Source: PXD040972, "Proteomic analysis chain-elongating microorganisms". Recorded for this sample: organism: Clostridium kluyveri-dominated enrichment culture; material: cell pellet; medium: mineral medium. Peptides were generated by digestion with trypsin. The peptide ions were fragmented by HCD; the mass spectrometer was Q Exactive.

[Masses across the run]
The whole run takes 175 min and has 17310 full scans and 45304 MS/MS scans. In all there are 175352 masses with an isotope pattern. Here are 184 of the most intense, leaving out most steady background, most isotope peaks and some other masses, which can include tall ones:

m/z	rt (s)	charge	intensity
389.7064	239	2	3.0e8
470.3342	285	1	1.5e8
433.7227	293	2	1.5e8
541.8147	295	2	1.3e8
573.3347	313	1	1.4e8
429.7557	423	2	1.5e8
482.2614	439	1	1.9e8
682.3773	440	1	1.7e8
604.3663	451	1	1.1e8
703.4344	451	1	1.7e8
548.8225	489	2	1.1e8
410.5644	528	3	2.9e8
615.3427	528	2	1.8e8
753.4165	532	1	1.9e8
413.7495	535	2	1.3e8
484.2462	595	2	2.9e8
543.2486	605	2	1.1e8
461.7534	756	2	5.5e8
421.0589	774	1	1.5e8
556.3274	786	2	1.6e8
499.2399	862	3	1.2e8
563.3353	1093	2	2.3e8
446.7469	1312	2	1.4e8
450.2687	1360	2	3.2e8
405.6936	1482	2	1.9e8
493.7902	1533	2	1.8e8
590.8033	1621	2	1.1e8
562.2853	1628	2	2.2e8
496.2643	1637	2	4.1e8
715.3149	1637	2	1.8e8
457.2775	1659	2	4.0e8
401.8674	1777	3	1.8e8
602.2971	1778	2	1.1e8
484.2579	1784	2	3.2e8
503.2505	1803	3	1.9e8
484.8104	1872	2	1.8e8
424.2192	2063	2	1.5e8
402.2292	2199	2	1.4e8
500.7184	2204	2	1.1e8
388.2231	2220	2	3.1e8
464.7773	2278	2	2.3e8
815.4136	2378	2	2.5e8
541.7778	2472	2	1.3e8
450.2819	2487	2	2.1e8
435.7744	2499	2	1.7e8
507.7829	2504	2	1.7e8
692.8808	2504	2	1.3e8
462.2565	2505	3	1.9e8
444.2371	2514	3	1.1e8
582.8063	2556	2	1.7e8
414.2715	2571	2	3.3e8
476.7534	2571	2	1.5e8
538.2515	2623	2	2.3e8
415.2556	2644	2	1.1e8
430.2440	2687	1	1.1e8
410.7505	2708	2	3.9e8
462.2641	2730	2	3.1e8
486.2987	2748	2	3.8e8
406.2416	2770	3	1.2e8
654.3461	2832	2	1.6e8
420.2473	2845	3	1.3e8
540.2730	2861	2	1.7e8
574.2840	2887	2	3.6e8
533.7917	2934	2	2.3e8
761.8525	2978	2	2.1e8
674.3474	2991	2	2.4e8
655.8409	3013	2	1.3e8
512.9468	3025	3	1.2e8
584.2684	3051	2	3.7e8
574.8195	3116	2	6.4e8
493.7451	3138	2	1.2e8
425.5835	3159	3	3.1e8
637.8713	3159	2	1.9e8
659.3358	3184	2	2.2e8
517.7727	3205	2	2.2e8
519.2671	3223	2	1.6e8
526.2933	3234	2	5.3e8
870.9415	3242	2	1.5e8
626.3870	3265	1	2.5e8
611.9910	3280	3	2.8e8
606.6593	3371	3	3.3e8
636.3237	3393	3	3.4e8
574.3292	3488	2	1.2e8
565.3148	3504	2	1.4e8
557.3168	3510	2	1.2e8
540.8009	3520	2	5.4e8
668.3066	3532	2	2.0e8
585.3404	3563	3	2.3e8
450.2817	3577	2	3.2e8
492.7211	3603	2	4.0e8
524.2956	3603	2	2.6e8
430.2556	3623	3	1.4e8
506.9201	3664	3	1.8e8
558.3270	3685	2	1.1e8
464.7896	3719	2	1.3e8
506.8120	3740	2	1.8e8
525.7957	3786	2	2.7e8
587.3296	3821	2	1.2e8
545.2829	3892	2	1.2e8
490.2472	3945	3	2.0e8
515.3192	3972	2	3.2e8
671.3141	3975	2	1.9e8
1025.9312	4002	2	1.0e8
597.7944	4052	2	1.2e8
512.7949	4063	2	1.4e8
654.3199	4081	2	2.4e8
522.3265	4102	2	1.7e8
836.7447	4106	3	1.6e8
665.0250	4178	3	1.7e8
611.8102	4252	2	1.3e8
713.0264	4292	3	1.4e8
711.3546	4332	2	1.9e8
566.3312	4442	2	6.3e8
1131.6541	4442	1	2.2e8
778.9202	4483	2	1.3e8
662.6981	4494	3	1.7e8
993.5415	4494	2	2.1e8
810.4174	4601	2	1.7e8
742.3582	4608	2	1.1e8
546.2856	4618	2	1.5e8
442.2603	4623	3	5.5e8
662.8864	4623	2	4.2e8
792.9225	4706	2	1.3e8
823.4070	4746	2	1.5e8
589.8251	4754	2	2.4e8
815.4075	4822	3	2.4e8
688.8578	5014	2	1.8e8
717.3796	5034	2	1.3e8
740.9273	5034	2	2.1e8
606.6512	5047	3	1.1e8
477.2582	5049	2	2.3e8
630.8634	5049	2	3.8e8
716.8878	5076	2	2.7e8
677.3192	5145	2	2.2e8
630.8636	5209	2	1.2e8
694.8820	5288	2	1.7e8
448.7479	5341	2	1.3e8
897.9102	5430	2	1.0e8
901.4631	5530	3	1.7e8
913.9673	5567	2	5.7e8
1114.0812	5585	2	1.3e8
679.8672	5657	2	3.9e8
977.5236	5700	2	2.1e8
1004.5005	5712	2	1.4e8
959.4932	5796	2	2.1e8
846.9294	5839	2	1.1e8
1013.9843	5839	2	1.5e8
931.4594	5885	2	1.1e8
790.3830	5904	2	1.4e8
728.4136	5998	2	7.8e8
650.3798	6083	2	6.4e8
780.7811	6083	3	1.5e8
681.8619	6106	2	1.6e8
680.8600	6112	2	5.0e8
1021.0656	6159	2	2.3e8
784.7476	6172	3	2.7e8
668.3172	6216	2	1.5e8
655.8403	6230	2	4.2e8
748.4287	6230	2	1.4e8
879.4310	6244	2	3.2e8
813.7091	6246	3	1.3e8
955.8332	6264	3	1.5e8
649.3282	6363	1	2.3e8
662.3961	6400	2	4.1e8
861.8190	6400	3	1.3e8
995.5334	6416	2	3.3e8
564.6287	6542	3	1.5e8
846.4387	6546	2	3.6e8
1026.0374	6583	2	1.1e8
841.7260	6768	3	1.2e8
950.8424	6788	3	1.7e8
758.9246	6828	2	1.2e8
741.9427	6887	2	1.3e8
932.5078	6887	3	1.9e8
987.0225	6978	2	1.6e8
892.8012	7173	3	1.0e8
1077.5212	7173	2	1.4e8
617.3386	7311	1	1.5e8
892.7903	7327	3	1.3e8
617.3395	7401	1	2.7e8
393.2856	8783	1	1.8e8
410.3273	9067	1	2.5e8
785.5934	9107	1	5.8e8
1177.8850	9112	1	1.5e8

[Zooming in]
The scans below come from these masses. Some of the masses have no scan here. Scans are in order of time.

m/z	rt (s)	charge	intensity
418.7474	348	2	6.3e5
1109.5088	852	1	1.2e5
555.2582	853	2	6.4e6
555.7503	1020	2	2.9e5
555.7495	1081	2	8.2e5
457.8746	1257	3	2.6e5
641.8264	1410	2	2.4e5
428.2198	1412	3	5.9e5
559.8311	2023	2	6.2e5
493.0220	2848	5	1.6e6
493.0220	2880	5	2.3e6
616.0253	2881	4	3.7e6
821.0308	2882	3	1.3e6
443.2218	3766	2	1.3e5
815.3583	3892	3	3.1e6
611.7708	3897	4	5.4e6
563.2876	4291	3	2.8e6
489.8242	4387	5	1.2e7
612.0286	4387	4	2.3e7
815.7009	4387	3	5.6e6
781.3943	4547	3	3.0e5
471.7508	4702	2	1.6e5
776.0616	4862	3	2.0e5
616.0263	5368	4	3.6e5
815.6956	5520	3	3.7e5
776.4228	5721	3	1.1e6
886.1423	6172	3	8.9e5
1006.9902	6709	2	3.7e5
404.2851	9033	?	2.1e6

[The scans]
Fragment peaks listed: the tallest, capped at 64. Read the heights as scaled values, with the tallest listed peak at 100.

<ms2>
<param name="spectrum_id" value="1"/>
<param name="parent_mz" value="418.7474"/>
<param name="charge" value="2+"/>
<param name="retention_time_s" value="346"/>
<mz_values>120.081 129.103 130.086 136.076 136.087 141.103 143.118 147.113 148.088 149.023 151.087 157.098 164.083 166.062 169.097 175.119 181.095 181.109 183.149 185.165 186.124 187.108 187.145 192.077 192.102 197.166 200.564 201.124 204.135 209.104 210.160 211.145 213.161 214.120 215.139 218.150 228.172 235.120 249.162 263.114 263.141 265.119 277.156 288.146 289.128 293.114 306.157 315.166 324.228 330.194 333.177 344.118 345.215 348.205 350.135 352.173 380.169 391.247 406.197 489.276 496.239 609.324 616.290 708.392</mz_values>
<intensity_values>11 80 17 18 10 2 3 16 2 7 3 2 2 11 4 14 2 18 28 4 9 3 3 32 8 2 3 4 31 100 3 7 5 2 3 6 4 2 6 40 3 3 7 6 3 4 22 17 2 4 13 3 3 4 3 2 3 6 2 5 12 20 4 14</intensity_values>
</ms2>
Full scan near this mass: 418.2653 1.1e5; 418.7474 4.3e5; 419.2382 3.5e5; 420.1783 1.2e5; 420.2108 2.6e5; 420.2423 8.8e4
Interpreted peaks: 129.103 [y1-H2O] | 204.135 [y2] | 609.324 [y5] | 136.076 [immonium Y] | 315.166 [y3-H2O] | 130.086 [y1-NH3] | 147.113 [y1] | 708.392 [y6] | 333.177 [y3] | 496.239 [y4] | 186.124 [y2-H2O] | 211.145 [b2-NH3] | 228.172 [b2] | 210.160 [b2-H2O] | 350.135 [internal YEG] | 187.108 [y2-NH3] | 406.197 [internal LYE] | 324.228 [b3-NH3]
Top candidate: KVLYEGK
ID confidence: 0.99

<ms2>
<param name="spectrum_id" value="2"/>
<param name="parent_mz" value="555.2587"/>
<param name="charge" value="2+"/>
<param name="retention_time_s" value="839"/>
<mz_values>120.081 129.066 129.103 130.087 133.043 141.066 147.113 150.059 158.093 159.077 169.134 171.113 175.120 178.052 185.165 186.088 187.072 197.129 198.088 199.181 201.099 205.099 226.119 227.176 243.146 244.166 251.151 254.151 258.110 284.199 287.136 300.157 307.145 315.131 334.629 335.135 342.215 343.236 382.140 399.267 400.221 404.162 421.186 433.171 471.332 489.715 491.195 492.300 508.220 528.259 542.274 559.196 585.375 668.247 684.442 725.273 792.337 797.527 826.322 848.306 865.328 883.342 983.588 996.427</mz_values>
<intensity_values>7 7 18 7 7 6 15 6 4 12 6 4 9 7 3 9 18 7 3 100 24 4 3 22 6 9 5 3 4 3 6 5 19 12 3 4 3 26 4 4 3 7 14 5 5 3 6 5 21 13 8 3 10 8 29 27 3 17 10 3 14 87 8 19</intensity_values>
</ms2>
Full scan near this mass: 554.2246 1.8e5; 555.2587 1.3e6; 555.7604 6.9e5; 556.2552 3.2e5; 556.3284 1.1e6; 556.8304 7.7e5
Interpreted peaks: 199.181 [a2] | 883.342 [y8] | 725.273 [y6] | 227.176 [b2] | 508.220 [y4] | 996.427 [y9] | 307.145 [y2] | 129.103 [y1-H2O] | 147.113 [y1] | 865.328 [y8-H2O] | 421.186 [y3] | 159.077 [internal GT] | 826.322 [y7] | 668.247 [y5] | 130.087 [y1-NH3] | 404.162 [y3-NH3] | 133.043 [immonium C(cam)] | 491.195 [y4-NH3] | 141.066 [internal GT-H2O] | 433.171 [y8-H2O++] | 171.113 [internal LG] | 284.199 [b3] | 334.629 [y5++] | 489.715 [y9-H2O++]
Top candidate: ILGTGC(+57.02)SNC(+57.02)K
ID confidence: 0.99

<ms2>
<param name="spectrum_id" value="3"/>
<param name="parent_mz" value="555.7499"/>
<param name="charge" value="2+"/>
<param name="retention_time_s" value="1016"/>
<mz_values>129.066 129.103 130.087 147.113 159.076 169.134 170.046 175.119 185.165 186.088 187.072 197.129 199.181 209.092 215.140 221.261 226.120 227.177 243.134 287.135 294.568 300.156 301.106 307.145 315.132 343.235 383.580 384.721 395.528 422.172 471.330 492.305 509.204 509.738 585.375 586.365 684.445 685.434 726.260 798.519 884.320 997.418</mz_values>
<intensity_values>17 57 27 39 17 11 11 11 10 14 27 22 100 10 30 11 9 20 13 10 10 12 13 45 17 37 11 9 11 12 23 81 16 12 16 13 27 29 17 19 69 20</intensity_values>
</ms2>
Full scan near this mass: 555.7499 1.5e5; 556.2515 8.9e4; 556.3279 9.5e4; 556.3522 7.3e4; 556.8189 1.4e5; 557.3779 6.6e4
Compared with scan 2, the neutral mass is about 0.98 Da heavier. Recurring here: that scan's b2, y1 and y2. Shifted by that mass: scan 2's y3 to 422.172, y4 to 509.204, y6 to 726.260, y8 to 884.320, y9 to 997.418.
Interpreted peaks: 199.181 [a2] | 884.320 [y8] | 129.103 [y1-H2O] | 307.145 [y2] | 147.113 [y1] | 130.087 [y1-NH3] | 227.177 [b2] | 997.418 [y9] | 726.260 [y6] | 509.204 [y4] | 422.172 [y3]
Top candidate: ILGTGC(+57.02)SN(+0.98)C(+57.02)K
ID confidence: 0.99

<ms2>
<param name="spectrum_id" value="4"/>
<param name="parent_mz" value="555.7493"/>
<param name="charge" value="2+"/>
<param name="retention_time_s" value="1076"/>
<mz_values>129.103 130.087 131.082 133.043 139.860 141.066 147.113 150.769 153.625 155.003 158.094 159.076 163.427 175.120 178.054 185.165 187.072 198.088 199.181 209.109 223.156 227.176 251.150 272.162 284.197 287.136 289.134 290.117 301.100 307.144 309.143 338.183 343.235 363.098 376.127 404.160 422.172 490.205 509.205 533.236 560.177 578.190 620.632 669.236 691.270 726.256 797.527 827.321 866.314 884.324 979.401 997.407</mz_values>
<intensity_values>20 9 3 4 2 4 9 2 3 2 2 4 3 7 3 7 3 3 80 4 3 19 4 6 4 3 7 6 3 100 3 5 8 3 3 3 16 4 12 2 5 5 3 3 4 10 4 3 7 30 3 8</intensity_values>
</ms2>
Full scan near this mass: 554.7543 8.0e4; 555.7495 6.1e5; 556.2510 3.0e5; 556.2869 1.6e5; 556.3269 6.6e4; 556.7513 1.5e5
Same precursor as scan 3. Recurring here: that scan's b2, y1, y2, y3, y4, y6, y8 and y9.
Interpreted peaks: 307.144 [y2] | 199.181 [a2] | 884.324 [y8] | 129.103 [y1-H2O] | 227.176 [b2] | 422.172 [y3] | 509.205 [y4] | 726.256 [y6] | 147.113 [y1] | 130.087 [y1-NH3] | 997.407 [y9] | 289.134 [y2-H2O] | 866.314 [y8-H2O] | 272.162 [internal LGT] | 290.117 [y2-NH3] | 141.066 [internal GT-H2O] | 159.076 [internal GT] | 133.043 [immonium C(cam)] | 490.205 [y9-H2O++] | 284.197 [b3] | 363.098 [internal C(+57.02)SN(+0.98)] | 669.236 [y5] | 979.401 [y9-H2O] | 131.082 [internal GT-CO] | 404.160 [y3-H2O] | 376.127 [internal GTGC(+57.02)]
Top candidate: ILGTGC(+57.02)SN(+0.98)C(+57.02)K
ID confidence: 0.99

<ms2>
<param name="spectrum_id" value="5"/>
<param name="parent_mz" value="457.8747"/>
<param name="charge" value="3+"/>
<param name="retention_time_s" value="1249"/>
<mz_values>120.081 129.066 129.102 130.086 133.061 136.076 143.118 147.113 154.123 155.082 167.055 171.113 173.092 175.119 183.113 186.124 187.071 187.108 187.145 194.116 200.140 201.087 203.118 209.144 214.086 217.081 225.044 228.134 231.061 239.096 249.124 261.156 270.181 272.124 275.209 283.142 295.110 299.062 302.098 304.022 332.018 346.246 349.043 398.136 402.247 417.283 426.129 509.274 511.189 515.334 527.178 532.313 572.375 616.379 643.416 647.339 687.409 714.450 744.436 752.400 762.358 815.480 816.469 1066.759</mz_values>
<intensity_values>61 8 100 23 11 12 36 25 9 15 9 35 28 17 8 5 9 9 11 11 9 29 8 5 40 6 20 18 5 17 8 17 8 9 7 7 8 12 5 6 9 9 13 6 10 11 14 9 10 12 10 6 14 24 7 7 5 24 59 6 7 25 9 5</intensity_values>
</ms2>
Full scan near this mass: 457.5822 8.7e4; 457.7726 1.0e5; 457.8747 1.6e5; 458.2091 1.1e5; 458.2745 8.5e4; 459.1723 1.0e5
Interpreted peaks: 129.102 [y1-H2O] | 120.081 [immonium F] | 147.113 [y1] | 130.086 [y1-NH3] | 417.283 [y4] | 511.189 [b4] | 346.246 [y3] | 295.110 [b2] | 275.209 [y2] | 647.339 [y6] | 762.358 [y7] | 532.313 [y5] | 209.144 [y4++]
Top candidate: FM(+15.99)TDVDDDAAKK
ID confidence: 0.99

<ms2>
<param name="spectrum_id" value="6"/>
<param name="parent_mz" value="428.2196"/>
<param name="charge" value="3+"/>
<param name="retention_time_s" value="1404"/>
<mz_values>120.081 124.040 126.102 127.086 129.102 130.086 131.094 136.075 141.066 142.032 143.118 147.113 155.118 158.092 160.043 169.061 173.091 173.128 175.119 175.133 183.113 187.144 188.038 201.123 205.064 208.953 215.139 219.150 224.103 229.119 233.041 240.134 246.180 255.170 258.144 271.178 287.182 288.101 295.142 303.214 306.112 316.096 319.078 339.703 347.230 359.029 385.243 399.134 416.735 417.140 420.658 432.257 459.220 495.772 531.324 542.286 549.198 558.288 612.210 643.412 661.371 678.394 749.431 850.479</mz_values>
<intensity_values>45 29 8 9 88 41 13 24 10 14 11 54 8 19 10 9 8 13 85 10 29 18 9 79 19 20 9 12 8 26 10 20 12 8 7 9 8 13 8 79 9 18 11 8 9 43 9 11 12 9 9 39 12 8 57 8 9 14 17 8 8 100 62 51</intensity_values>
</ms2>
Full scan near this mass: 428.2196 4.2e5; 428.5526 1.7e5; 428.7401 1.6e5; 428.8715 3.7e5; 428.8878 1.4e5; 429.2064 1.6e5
Interpreted peaks: 678.394 [y5] | 175.119 [y1] | 303.214 [y2] | 201.123 [a2] | 749.431 [y6] | 531.324 [y4] | 850.479 [y7] | 120.081 [immonium F] | 432.257 [y3] | 229.119 [b2] | 158.092 [y1-NH3] | 205.064 [internal GM(+15.99)] | 288.101 [internal GM(+15.99)T-H2O] | 416.735 [y7-H2O++] | 306.112 [internal GM(+15.99)T] | 661.371 [y5-NH3] | 173.091 [internal TA] | 339.703 [y5++] | 258.144 [a3]
Top candidate: VEGM(+15.99)TAFVEKR
ID confidence: 0.99

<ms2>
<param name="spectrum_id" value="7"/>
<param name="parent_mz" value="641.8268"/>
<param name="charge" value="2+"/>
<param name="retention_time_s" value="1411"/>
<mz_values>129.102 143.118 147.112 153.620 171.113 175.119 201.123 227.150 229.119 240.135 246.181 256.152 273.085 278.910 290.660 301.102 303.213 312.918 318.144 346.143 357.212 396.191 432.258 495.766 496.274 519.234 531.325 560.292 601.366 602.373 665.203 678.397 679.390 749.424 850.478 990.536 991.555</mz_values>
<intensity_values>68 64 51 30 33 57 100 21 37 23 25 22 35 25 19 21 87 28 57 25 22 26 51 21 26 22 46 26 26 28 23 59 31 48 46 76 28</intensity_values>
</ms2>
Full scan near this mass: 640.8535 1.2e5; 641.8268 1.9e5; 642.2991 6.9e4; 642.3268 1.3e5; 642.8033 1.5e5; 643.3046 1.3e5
Same neutral mass as scan 6, in a different charge state and at about the same time. Recurring here: that scan's b2, y1, y2, y3, y4, y5, y6 and y7.
Interpreted peaks: 201.123 [a2] | 303.213 [y2] | 990.536 [y9-CH4SO] | 678.397 [y5] | 175.119 [y1] | 432.258 [y3] | 749.424 [y6] | 531.325 [y4] | 850.478 [y7] | 229.119 [b2] | 357.212 [internal VEK]
Top candidate: VEGM(+15.99)TAFVEKR
ID confidence: 0.99

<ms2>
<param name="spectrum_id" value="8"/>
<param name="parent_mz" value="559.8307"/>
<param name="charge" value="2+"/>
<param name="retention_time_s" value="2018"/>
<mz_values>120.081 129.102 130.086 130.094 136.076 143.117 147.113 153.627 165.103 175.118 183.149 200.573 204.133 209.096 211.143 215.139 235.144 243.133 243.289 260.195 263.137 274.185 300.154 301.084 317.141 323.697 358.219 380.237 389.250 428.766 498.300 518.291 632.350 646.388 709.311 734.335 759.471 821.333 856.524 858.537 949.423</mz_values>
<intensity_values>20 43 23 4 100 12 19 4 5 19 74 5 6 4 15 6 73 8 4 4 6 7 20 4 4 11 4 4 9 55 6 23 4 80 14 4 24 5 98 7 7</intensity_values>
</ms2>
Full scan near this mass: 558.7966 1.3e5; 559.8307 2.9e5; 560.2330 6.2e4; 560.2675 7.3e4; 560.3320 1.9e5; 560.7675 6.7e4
Interpreted peaks: 136.076 [immonium Y] | 856.524 [y7] | 646.388 [y5] | 183.149 [internal PI-CO] | 235.144 [a2] | 428.766 [y7++] | 759.471 [y6] | 518.291 [y4] | 175.118 [y1] | 211.143 [internal PI] | 323.697 [y5++] | 389.250 [y3] | 215.139 [internal TI] | 263.137 [b2] | 380.237 [y6++]
Top candidate: YVPIKETIR
ID confidence: 0.99

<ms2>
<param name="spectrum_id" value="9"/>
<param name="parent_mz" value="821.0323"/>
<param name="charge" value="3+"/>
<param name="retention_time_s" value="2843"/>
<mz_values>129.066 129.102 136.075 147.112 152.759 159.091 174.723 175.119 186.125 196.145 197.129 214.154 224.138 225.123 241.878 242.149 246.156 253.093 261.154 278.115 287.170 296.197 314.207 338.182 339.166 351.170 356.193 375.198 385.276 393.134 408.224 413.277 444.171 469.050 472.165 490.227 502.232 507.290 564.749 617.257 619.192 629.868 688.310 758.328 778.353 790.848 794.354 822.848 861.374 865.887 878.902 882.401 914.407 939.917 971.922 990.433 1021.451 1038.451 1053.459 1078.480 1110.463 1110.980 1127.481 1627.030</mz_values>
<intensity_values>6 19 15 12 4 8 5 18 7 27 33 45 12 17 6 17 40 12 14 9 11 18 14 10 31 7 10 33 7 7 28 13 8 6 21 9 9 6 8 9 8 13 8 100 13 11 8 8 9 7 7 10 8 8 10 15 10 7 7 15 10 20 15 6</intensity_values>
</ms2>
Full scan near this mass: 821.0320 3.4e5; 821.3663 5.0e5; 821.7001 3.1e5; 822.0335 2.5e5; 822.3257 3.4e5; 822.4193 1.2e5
Interpreted peaks: 214.154 [a2] | 246.156 [y2] | 375.198 [y3] | 339.166 [b3-NH3] | 175.119 [y1] | 242.149 [b2] | 225.123 [b2-NH3] | 136.075 [immonium Y] | 990.433 [y8-CH4SO] | 1078.480 [y18-CH4SO++] | 778.353 [y6] | 224.138 [b2-H2O] | 1021.451 [y17-CH4SO++] | 971.922 [y16++] | 1110.463 [y18++] | 338.182 [b3-H2O] | 356.193 [b3] | 617.257 [b5-NH3] | 502.232 [b4-NH3] | 490.227 [y4] | 914.407 [y15++] | 1053.459 [y17++] | 878.902 [y14++]
Top candidate: QLNYDAIHDTVHEM(+15.99)C(+57.02)KDEAR
ID confidence: 0.85
Other candidates: QLNYDAIH(+15.99)DTVHEMC(+57.02)KDEAR (prob. 0.10)
The peaks do not settle the modification site.

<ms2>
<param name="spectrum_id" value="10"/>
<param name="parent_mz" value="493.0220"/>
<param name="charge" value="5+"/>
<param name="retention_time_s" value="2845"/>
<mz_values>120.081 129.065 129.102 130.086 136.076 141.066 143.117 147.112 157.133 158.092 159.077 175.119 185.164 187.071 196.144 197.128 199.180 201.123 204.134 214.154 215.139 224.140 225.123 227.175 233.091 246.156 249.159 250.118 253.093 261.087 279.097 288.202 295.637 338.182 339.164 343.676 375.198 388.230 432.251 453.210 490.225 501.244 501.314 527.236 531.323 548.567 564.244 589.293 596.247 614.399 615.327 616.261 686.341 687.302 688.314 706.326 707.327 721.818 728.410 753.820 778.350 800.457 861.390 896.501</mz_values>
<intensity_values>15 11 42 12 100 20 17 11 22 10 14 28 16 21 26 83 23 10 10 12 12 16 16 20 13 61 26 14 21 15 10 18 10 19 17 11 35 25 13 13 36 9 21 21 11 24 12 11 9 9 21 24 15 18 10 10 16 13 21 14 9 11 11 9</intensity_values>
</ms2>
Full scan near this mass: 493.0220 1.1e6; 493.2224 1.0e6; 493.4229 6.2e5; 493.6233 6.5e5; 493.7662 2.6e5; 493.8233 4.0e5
Same neutral mass as scan 9, in a different charge state and at about the same time. Recurring here: scan 9's y1, y2, y3, y4 and y6.
Interpreted peaks: 136.076 [immonium Y] | 246.156 [y2] | 490.225 [y4] | 375.198 [y3] | 175.119 [y1] | 548.567 [y13+++] | 527.236 [b9-NH3++] | 338.182 [b3-H2O] | 687.302 [b6-H2O] | 339.164 [b3-NH3] | 225.123 [b2-NH3] | 224.140 [b2-H2O] | 753.820 [y12++] | 721.818 [y12-CH4SO++] | 453.210 [internal HDTV] | 214.154 [a2] | 564.244 [y9-CH4SO++] | 861.390 [y7-CH4SO] | 158.092 [y1-NH3] | 596.247 [y9++] | 501.244 [b4-H2O] | 778.350 [y6]
Top candidate: QLNYDAIHDTVHEM(+15.99)C(+57.02)KDEAR
ID confidence: 0.90
Probable co-eluting peptide: GEADLIGVGR, charge 2, m/z 493.77; its peaks: 187.071 [b2] | 388.230 [y4] | 501.314 [y5] | 614.399 [y6] | 800.457 [y8]

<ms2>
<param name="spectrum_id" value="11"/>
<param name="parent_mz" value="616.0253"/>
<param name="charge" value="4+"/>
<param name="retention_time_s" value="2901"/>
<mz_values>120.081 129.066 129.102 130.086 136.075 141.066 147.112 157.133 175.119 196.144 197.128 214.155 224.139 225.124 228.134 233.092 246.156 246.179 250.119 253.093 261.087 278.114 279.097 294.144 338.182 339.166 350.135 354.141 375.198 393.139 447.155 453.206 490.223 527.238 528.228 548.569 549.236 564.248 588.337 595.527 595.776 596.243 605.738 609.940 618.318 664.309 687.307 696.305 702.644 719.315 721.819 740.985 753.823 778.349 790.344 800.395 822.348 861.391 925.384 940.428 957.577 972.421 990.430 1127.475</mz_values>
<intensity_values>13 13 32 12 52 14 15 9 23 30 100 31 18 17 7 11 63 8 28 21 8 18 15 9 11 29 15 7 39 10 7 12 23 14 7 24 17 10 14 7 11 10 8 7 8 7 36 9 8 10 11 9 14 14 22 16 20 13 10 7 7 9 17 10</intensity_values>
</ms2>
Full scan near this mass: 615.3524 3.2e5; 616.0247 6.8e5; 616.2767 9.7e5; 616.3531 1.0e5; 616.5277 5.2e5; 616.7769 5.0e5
The same neutral mass as scan 10, in a different charge state. Shared peaks include scan 10's y1, y2, y3, y4, y6, y9++, y12++ and y13+++.
Interpreted peaks: 246.156 [y2] | 136.075 [immonium Y] | 375.198 [y3] | 687.307 [b6-H2O] | 214.155 [a2] | 339.166 [b3-NH3] | 250.119 [internal NY-CO] | 548.569 [y13+++] | 175.119 [y1] | 490.223 [y4] | 790.344 [y13-CH4SO++] | 253.093 [internal HD] | 822.348 [y13++] | 278.114 [internal NY] | 224.139 [b2-H2O] | 225.124 [b2-NH3] | 990.430 [y8-CH4SO] | 800.395 [b7-H2O] | 350.135 [internal YDA] | 279.097 [internal YD] | 778.349 [y6] | 527.238 [b9-NH3++] | 753.823 [y12++] | 861.391 [y7-CH4SO] | 453.206 [internal HDTV] | 721.819 [y12-CH4SO++] | 338.182 [b3-H2O] | 596.243 [y9++] | 925.384 [y7] | 393.139 [internal NYD] | 564.248 [y9-CH4SO++] | 696.305 [y11++] | 618.318 [y5] | 702.644 [y17+++] | 664.309 [y11-CH4SO++] | 609.940 [y15+++] | 228.134 [internal LN] | 354.141 [internal HDT]
Top candidate: QLNYDAIHDTVHEM(+15.99)C(+57.02)KDEAR
ID confidence: 0.99

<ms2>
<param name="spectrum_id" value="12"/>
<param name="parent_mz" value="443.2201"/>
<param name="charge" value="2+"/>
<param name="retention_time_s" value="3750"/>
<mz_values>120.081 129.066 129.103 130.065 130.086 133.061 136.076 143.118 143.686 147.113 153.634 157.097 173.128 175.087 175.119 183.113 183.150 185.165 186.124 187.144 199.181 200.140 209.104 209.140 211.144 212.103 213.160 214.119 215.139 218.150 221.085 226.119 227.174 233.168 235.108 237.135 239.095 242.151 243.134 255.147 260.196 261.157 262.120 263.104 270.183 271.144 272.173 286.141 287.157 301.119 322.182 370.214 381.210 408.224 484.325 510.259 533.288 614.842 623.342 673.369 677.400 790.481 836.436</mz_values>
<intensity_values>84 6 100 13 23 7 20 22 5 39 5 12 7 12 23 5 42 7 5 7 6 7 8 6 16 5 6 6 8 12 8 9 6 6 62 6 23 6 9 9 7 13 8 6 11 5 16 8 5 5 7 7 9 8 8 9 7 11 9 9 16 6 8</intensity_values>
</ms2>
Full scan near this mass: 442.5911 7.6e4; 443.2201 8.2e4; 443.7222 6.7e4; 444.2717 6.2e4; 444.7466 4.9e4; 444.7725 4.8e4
Interpreted peaks: 129.103 [y1-H2O] | 120.081 [immonium F] | 235.108 [a2] | 147.113 [y1] | 130.086 [y1-NH3] | 136.076 [immonium Y] | 218.150 [y2] | 381.210 [y3] | 623.342 [y5] | 510.259 [y4] | 200.140 [y2-H2O] | 263.104 [b2]
Top candidate: DFLEYAK
ID confidence: 0.85

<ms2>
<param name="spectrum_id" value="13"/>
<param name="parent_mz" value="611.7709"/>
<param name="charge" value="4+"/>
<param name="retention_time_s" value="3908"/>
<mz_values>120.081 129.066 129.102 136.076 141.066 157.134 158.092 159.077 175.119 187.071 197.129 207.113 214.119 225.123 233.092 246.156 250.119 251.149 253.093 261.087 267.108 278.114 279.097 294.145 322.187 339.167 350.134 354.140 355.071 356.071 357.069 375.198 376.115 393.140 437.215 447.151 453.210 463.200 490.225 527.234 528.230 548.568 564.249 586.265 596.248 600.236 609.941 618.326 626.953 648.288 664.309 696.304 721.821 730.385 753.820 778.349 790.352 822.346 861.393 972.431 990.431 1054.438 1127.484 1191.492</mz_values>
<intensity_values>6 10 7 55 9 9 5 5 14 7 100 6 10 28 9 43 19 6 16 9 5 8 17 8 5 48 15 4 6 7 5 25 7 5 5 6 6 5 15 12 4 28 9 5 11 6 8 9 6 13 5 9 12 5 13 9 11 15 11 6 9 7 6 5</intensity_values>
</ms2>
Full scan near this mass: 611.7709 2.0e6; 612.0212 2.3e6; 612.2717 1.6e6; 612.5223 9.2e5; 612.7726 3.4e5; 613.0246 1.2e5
Compared with scan 11, this peptide measures about 17.02 Da lighter. Recurring here: that scan's y5, y6, y9++, y11++, y12++, y13++, y13+++ and y15+++.
Interpreted peaks: 197.129 [a2] | 136.076 [immonium Y] | 339.167 [b3] | 246.156 [y2] | 225.123 [b2] | 548.568 [y13+++] | 375.198 [y3] | 250.119 [internal NY-CO] | 279.097 [internal YD] | 253.093 [internal HD] | 490.225 [y4] | 350.134 [internal YDA] | 822.346 [y13++] | 175.119 [y1] | 753.820 [y12++] | 648.288 [y16+++] | 527.234 [b9++] | 721.821 [y12-CH4SO++] | 790.352 [y13-CH4SO++] | 861.393 [y7-CH4SO] | 596.248 [y9++] | 990.431 [y8-CH4SO] | 778.349 [y6] | 564.249 [y9-CH4SO++] | 696.304 [y11++] | 618.326 [y5] | 609.941 [y15+++] | 278.114 [internal NY] | 187.071 [internal DA] | 1054.438 [y8] | 1127.484 [y9-CH4SO] | 251.149 [internal IH] | 207.113 [b2-H2O] | 453.210 [internal HDTV] | 600.236 [b5-NH3] | 437.215 [internal DAIH] | 1191.492 [y9] | 158.092 [y1-NH3] | 586.265 [y14+++] | 393.140 [internal NYD] | 322.187 [internal AIH] | 267.108 [internal HE] | 664.309 [y11-CH4SO++] | 463.200 [y7++] | 159.077 [internal DA-CO] | 354.140 [internal HDT]
Top candidate: (-17.03)-QLNYDAIHDTVHEM(+15.99)C(+57.02)KDEAR
ID confidence: 0.99

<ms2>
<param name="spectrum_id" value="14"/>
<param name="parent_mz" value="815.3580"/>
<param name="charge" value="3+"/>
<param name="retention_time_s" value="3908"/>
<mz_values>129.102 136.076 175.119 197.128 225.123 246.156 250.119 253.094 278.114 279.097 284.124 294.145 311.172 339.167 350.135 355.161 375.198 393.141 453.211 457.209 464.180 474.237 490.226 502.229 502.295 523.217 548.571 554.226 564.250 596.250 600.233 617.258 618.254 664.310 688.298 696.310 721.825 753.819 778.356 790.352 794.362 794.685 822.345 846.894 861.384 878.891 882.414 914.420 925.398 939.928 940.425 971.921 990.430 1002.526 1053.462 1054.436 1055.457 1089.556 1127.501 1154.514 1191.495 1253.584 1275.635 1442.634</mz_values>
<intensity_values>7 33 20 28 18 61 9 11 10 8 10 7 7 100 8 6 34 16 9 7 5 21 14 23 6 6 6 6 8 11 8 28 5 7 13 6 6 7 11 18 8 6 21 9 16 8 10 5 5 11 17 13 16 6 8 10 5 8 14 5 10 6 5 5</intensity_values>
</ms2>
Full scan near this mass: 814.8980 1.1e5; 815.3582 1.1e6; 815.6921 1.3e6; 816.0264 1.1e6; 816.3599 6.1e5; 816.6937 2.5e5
Same neutral mass as scan 13, in a different charge state and at about the same time. Shared peaks include that scan's y4, y6, y8, y9, y9++, y11++, y12++ and y13++.
Interpreted peaks: 339.167 [b3] | 246.156 [y2] | 375.198 [y3] | 136.076 [immonium Y] | 617.258 [b5] | 197.128 [a2] | 502.229 [b4] | 474.237 [a4] | 822.345 [y13++] | 175.119 [y1] | 225.123 [b2] | 790.352 [y13-CH4SO++] | 940.425 [y16-CH4SO++ M+1] | 990.430 [y8-CH4SO] | 861.384 [y7-CH4SO] | 393.141 [internal NYD] | 490.226 [y4] | 971.921 [y16++] | 688.298 [b6] | 596.250 [y9++] | 939.928 [y16-CH4SO++] | 253.094 [internal HD] | 778.356 [y6] | 1191.495 [y9] | 278.114 [internal NY] | 1054.436 [y8] | 882.414 [y15-CH4SO++] | 250.119 [internal NY-CO] | 846.894 [y14-CH4SO++] | 453.211 [internal HDTV] | 350.135 [internal YDA] | 878.891 [y14++] | 564.250 [y9-CH4SO++] | 600.233 [b5-NH3] | 1053.462 [b9] | 279.097 [internal YD] | 753.819 [y12++] | 664.310 [y11-CH4SO++] | 311.172 [a3] | 1253.584 [b11] | 721.825 [y12-CH4SO++] | 696.310 [y11++] | 1154.514 [b10] | 1442.634 [y12-CH4SO] | 925.398 [y7] | 914.420 [y15++] | 464.180 [internal NYDA]
Top candidate: (-17.03)-QLNYDAIHDTVHEM(+15.99)C(+57.02)KDEAR
ID confidence: 0.99

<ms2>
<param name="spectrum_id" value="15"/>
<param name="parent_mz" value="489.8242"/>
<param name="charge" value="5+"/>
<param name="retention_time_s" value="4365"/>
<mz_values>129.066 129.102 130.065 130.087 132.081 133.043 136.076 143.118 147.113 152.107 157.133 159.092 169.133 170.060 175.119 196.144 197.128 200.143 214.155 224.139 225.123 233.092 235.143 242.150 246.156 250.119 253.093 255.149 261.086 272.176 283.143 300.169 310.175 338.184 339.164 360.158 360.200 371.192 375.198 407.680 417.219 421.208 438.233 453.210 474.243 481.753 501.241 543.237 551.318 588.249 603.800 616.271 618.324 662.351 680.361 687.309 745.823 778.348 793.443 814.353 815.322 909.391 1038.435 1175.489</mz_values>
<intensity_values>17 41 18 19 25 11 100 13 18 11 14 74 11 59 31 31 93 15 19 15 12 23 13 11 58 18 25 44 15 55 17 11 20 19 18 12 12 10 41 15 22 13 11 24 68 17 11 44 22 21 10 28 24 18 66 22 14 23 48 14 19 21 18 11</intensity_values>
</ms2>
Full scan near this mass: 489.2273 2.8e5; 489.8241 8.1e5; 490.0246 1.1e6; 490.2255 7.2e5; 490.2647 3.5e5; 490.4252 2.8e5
Against scan 11, the neutral mass is about 15.99 Da lighter. The peaks in common include that scan's y1, y2, y3, y5 and y6. Moved by the same mass, divided by the ion's charge: that scan's y7 to 909.391, y9++ to 588.249, y12++ to 745.823, y13++ to 814.353, y13+++ to 543.237.
Interpreted peaks: 136.076 [immonium Y] | 246.156 [y2] | 543.237 [y13+++] | 375.198 [y3] | 175.119 [y1] | 616.271 [b5-H2O] | 618.324 [y5] | 453.210 [internal HDTV] | 778.348 [y6] | 687.309 [b6-H2O] | 909.391 [y7] | 588.249 [y9++] | 338.184 [b3-H2O] | 214.155 [a2] | 339.164 [b3-NH3] | 1038.435 [y8] | 224.139 [b2-H2O] | 814.353 [y13++] | 745.823 [y12++] | 225.123 [b2-NH3] | 242.150 [b2] | 133.043 [immonium C(cam)] | 501.241 [b4-H2O] | 1175.489 [y9]
Top candidate: QLNYDAIHDTVHEMC(+57.02)KDEAR
ID confidence: 0.99

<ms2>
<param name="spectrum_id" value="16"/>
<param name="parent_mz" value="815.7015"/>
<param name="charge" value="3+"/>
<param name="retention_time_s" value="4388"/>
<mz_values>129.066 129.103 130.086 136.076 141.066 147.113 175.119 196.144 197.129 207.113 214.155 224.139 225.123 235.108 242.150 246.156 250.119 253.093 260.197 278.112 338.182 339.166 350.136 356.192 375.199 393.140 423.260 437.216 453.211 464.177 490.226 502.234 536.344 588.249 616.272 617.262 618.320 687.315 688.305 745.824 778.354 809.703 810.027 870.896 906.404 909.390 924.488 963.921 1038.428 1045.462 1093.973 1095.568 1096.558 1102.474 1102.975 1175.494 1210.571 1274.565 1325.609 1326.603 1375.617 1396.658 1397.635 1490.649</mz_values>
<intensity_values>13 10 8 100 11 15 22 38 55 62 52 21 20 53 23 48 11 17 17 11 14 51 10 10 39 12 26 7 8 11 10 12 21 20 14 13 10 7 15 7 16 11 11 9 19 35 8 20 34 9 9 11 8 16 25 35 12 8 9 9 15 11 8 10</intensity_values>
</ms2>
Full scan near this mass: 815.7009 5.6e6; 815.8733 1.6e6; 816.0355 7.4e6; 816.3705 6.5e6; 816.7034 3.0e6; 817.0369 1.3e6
Same neutral mass as scan 15, at another charge and at about the same time. Recurring here: scan 15's y3, y5, y6, y7, y8, y9, y9++ and y12++.
Interpreted peaks: 136.076 [immonium Y] | 214.155 [a2] | 339.166 [b3-NH3] | 246.156 [y2] | 375.199 [y3] | 909.390 [y7] | 1175.494 [y9] | 1038.428 [y8] | 1102.975 [y18++ M+1] | 242.150 [b2] | 175.119 [y1] | 224.139 [b2-H2O] | 225.123 [b2-NH3] | 963.921 [y16++] | 588.249 [y9++] | 906.404 [y15++] | 253.093 [internal HD] | 1102.474 [y18++] | 778.354 [y6] | 1375.617 [y11] | 688.305 [y11++] | 338.182 [b3-H2O] | 616.272 [b5-H2O] | 617.262 [b5-NH3] | 393.140 [internal NYD] | 502.234 [b4-NH3] | 278.112 [internal NY] | 810.027 [p-NH3+++] | 809.703 [p-H2O+++] | 464.177 [internal NYDA] | 250.119 [internal NY-CO] | 490.226 [y4] | 618.320 [y5] | 356.192 [b3] | 350.136 [internal YDA] | 1490.649 [y12] | 870.896 [y14++] | 1045.462 [y17++] | 1093.973 [y18-NH3++] | 1274.565 [y10] | 453.211 [internal HDTV] | 687.315 [b6-H2O] | 745.824 [y12++] | 437.216 [internal DAIH]
Top candidate: QLNYDAIHDTVHEMC(+57.02)KDEAR
ID confidence: 0.99

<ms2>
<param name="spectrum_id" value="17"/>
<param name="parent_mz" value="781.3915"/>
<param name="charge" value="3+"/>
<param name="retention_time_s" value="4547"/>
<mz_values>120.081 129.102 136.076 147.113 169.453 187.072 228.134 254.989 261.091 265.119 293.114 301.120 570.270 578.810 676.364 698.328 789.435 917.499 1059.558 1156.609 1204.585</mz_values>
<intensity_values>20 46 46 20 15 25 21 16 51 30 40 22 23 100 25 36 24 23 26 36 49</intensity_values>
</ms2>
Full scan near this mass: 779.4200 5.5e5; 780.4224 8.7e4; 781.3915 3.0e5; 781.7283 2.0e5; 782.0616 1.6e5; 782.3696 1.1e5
Interpreted peaks: 129.102 [y1-H2O] | 698.328 [b6] | 1059.558 [y19++] | 676.364 [y6] | 789.435 [y7] | 917.499 [y8] | 570.270 [b5] | 147.113 [y1]
Top candidate: SHVM(+15.99)VQSVQGENIQLGELTEK
ID confidence: 0.90

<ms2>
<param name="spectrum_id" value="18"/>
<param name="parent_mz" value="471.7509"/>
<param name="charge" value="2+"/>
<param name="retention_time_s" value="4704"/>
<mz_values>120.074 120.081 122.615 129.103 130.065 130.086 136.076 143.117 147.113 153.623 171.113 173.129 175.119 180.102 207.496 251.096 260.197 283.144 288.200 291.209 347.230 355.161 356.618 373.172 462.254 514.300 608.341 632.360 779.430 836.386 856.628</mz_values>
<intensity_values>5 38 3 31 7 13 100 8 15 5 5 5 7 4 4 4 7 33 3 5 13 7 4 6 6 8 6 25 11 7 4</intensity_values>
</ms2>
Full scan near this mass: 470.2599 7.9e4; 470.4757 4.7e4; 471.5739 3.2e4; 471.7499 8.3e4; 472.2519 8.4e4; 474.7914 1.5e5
Interpreted peaks: 136.076 [immonium Y] | 120.081 [immonium F] | 283.144 [a2] | 129.103 [y1-H2O] | 632.360 [y6] | 147.113 [y1] | 130.086 [y1-NH3] | 347.230 [y3] | 779.430 [y7] | 143.117 [internal GL-CO] | 260.197 [y2] | 373.172 [internal GLDS] | 462.254 [y4] | 171.113 [internal GL]
Top candidate: YFGLDSIK
ID confidence: 0.98

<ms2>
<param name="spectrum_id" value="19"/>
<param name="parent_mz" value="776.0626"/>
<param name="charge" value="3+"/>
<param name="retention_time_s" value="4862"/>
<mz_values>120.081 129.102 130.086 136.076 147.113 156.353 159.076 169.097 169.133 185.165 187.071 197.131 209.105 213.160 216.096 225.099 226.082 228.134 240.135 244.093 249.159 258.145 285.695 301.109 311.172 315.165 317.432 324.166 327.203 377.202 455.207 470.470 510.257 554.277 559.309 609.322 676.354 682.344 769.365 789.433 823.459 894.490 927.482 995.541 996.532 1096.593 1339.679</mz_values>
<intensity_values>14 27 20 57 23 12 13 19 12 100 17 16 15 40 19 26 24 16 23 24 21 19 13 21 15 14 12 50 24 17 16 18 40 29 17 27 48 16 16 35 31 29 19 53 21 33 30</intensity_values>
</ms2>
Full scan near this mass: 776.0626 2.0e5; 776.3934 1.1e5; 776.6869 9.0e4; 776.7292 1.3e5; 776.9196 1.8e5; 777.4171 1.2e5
Compared with scan 17, this peptide measures about 15.99 Da lighter. The peaks in common include that scan's y1, y6 and y7. Moved by the same mass: that scan's b5 to 554.277.
Interpreted peaks: 324.166 [b3] | 676.354 [y6] | 789.433 [y7] | 554.277 [b5] | 129.102 [y1-H2O] | 225.099 [b2] | 147.113 [y1] | 130.086 [y1-NH3] | 927.482 [y17-H2O++] | 258.145 [y2-H2O] | 377.202 [y3] | 455.207 [b4] | 769.365 [b7] | 315.165 [internal VQS]
Top candidate: SHVMVQSVQGENIQLGELTEK
ID confidence: 0.99

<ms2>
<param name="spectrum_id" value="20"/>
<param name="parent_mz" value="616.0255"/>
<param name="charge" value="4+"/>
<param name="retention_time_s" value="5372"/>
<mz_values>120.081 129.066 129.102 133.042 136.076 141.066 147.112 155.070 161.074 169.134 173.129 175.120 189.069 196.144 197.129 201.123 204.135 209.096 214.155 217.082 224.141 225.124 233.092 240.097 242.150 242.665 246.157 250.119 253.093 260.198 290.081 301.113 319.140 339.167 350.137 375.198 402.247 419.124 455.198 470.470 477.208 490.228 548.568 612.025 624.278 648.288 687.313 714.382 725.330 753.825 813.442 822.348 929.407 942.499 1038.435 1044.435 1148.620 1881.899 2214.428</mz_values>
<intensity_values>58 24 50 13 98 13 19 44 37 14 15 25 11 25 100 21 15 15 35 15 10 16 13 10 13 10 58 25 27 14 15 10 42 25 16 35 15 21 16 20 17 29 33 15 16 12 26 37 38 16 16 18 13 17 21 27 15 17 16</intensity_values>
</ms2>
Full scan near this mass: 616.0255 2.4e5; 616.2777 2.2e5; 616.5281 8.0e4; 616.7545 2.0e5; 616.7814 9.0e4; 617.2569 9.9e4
The same neutral mass as scan 10, at another charge, but 42 min later. Shared peaks include scan 10's y1, y2, y3, y4, y12++ and y13+++.
Interpreted peaks: 136.076 [immonium Y] | 246.157 [y2] | 375.198 [y3] | 214.155 [a2] | 548.568 [y13+++] | 490.228 [y4] | 1044.435 [y17-H2O++] | 687.313 [b6-H2O] | 339.167 [b3-NH3] | 175.120 [y1] | 822.348 [y13++] | 753.825 [y12++] | 225.124 [b2-NH3] | 350.137 [internal YDA] | 133.042 [immonium C(cam)] | 242.150 [b2] | 648.288 [y16+++] | 224.141 [b2-H2O]
Top candidate: QLNYDAIHDTVHEM(+15.99)C(+57.02)KDEAR
ID confidence: 0.80
Other candidates: QLNYDAIHDTVH(+15.99)EMC(+57.02)KDEAR (prob. 0.10)
The peaks do not settle the modification site.

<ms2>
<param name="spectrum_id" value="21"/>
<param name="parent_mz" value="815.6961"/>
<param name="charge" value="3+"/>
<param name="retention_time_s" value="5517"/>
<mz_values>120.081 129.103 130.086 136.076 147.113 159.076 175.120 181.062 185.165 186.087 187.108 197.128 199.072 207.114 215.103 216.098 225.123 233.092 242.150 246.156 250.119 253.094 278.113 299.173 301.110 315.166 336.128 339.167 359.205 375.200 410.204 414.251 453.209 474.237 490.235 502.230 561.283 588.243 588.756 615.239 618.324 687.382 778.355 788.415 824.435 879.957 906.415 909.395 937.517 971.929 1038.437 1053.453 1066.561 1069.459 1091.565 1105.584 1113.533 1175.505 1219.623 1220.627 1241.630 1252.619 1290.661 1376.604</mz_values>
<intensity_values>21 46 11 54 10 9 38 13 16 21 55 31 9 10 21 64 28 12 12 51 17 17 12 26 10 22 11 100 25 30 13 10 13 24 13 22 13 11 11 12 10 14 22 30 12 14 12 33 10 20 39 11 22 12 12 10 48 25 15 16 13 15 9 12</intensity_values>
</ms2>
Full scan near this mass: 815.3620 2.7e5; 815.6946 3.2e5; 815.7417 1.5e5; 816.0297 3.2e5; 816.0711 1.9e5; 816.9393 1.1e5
Same precursor as scan 16, but 19 min later. Recurring here: that scan's y2, y3, y5, y6, y7, y8, y9 and y15++.
Interpreted peaks: 339.167 [b3-NH3] | 136.076 [immonium Y] | 246.156 [y2] | 1038.437 [y8] | 175.120 [y1] | 909.395 [y7] | 375.200 [y3] | 225.123 [b2-NH3] | 1175.505 [y9] | 502.230 [b4-NH3] | 778.355 [y6] | 453.209 [internal HDTV] | 242.150 [b2] | 906.415 [y15++] | 618.324 [y5]
Top candidate: QLNYDAIHDTVHEMC(+57.02)KDEAR
ID confidence: 0.90
Probable co-eluting peptide: VIEGQNGLFIAMPSR, charge 2, m/z 816.44; its peaks: 359.205 [y3] | 561.283 [y5] | 1105.584 [y10] | 1290.661 [y12]

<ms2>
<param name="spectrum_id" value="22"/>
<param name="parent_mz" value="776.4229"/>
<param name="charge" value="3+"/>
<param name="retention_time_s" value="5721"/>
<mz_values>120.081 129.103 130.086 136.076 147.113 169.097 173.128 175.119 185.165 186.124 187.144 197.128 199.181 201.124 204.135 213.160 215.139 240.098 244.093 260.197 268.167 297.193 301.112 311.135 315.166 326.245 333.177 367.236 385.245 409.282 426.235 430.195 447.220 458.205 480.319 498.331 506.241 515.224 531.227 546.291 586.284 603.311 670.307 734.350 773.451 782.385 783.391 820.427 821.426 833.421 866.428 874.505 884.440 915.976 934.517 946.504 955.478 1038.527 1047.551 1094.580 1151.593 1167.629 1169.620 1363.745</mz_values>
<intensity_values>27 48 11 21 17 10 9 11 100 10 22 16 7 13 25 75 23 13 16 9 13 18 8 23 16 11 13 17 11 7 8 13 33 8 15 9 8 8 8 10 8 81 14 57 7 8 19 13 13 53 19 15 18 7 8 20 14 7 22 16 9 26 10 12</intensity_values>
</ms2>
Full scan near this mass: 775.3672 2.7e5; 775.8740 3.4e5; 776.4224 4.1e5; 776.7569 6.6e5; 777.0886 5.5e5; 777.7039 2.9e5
Interpreted peaks: 185.165 [a2] | 603.311 [y6] | 213.160 [b2] | 734.350 [y7] | 833.421 [y8] | 129.103 [y1-H2O] | 447.220 [y4] | 1167.629 [b11] | 204.135 [y2] | 215.139 [internal IT] | 1047.551 [y10] | 187.144 [internal IT-CO] | 946.504 [y9] | 297.193 [internal PAK] | 147.113 [y1] | 315.166 [y3-H2O] | 244.093 [internal NE] | 197.128 [internal IT-H2O] | 480.319 [b5-H2O] | 670.307 [internal PAKEED] | 333.177 [y3] | 430.195 [y4-NH3] | 1363.745 [b13-H2O] | 130.086 [y1-NH3] | 326.245 [b3] | 546.291 [y5] | 186.124 [y2-H2O] | 169.097 [internal AP] | 498.331 [b5] | 586.284 [y6-NH3] | 426.235 [internal PAKE] | 301.112 [internal NEG] | 409.282 [b4-H2O]
Top candidate: VIITAPAKEEDITIVMGVNEGK
ID confidence: 0.99

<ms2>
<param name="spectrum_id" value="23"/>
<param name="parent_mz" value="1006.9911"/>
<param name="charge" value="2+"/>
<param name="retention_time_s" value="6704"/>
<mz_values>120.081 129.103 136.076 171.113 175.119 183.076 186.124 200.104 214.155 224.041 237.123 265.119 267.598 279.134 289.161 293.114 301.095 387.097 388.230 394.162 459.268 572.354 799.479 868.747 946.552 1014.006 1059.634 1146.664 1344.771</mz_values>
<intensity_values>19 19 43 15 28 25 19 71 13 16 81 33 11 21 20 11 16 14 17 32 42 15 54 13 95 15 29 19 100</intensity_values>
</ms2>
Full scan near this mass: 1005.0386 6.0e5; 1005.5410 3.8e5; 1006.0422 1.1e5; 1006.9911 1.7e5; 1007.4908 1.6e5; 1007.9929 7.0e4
Interpreted peaks: 1344.771 [y13] | 946.552 [y9] | 237.123 [a2] | 799.479 [y8] | 136.076 [immonium Y] | 459.268 [y4] | 265.119 [b2] | 394.162 [b3] | 1059.634 [y10] | 175.119 [y1] | 289.161 [y2] | 120.081 [immonium F] | 1146.664 [y11] | 388.230 [y3] | 171.113 [internal GI] | 572.354 [y5] | 293.114 [internal YE]
Top candidate: TYEC(+57.02)DPTSIFGGIIAVNR
ID confidence: 0.99

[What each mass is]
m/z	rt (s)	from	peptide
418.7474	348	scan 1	KVLYEGK
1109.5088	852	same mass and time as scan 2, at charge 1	ILGTGC(+57.02)SNC(+57.02)K
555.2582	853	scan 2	ILGTGC(+57.02)SNC(+57.02)K
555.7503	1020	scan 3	ILGTGC(+57.02)SN(+0.98)C(+57.02)K
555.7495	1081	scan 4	ILGTGC(+57.02)SN(+0.98)C(+57.02)K
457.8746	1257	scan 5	FM(+15.99)TDVDDDAAKK
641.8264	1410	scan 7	VEGM(+15.99)TAFVEKR
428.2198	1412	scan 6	VEGM(+15.99)TAFVEKR
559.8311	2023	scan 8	YVPIKETIR
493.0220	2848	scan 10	QLNYDAIHDTVHEM(+15.99)C(+57.02)KDEAR
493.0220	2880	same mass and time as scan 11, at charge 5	QLNYDAIHDTVHEM(+15.99)C(+57.02)KDEAR
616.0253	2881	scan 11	QLNYDAIHDTVHEM(+15.99)C(+57.02)KDEAR
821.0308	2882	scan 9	QLNYDAIHDTVHEM(+15.99)C(+57.02)KDEAR (site uncertain)
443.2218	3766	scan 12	DFLEYAK
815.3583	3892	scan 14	(-17.03)-QLNYDAIHDTVHEM(+15.99)C(+57.02)KDEAR
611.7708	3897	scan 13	(-17.03)-QLNYDAIHDTVHEM(+15.99)C(+57.02)KDEAR
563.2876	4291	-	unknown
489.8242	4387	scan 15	QLNYDAIHDTVHEMC(+57.02)KDEAR
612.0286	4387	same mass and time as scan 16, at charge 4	QLNYDAIHDTVHEMC(+57.02)KDEAR
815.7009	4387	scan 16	QLNYDAIHDTVHEMC(+57.02)KDEAR
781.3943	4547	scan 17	SHVM(+15.99)VQSVQGENIQLGELTEK
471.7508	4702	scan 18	YFGLDSIK
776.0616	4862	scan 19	SHVMVQSVQGENIQLGELTEK
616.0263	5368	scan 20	QLNYDAIHDTVHEM(+15.99)C(+57.02)KDEAR (site uncertain)
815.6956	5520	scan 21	QLNYDAIHDTVHEMC(+57.02)KDEAR
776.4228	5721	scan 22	VIITAPAKEEDITIVMGVNEGK
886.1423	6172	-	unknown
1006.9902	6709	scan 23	TYEC(+57.02)DPTSIFGGIIAVNR
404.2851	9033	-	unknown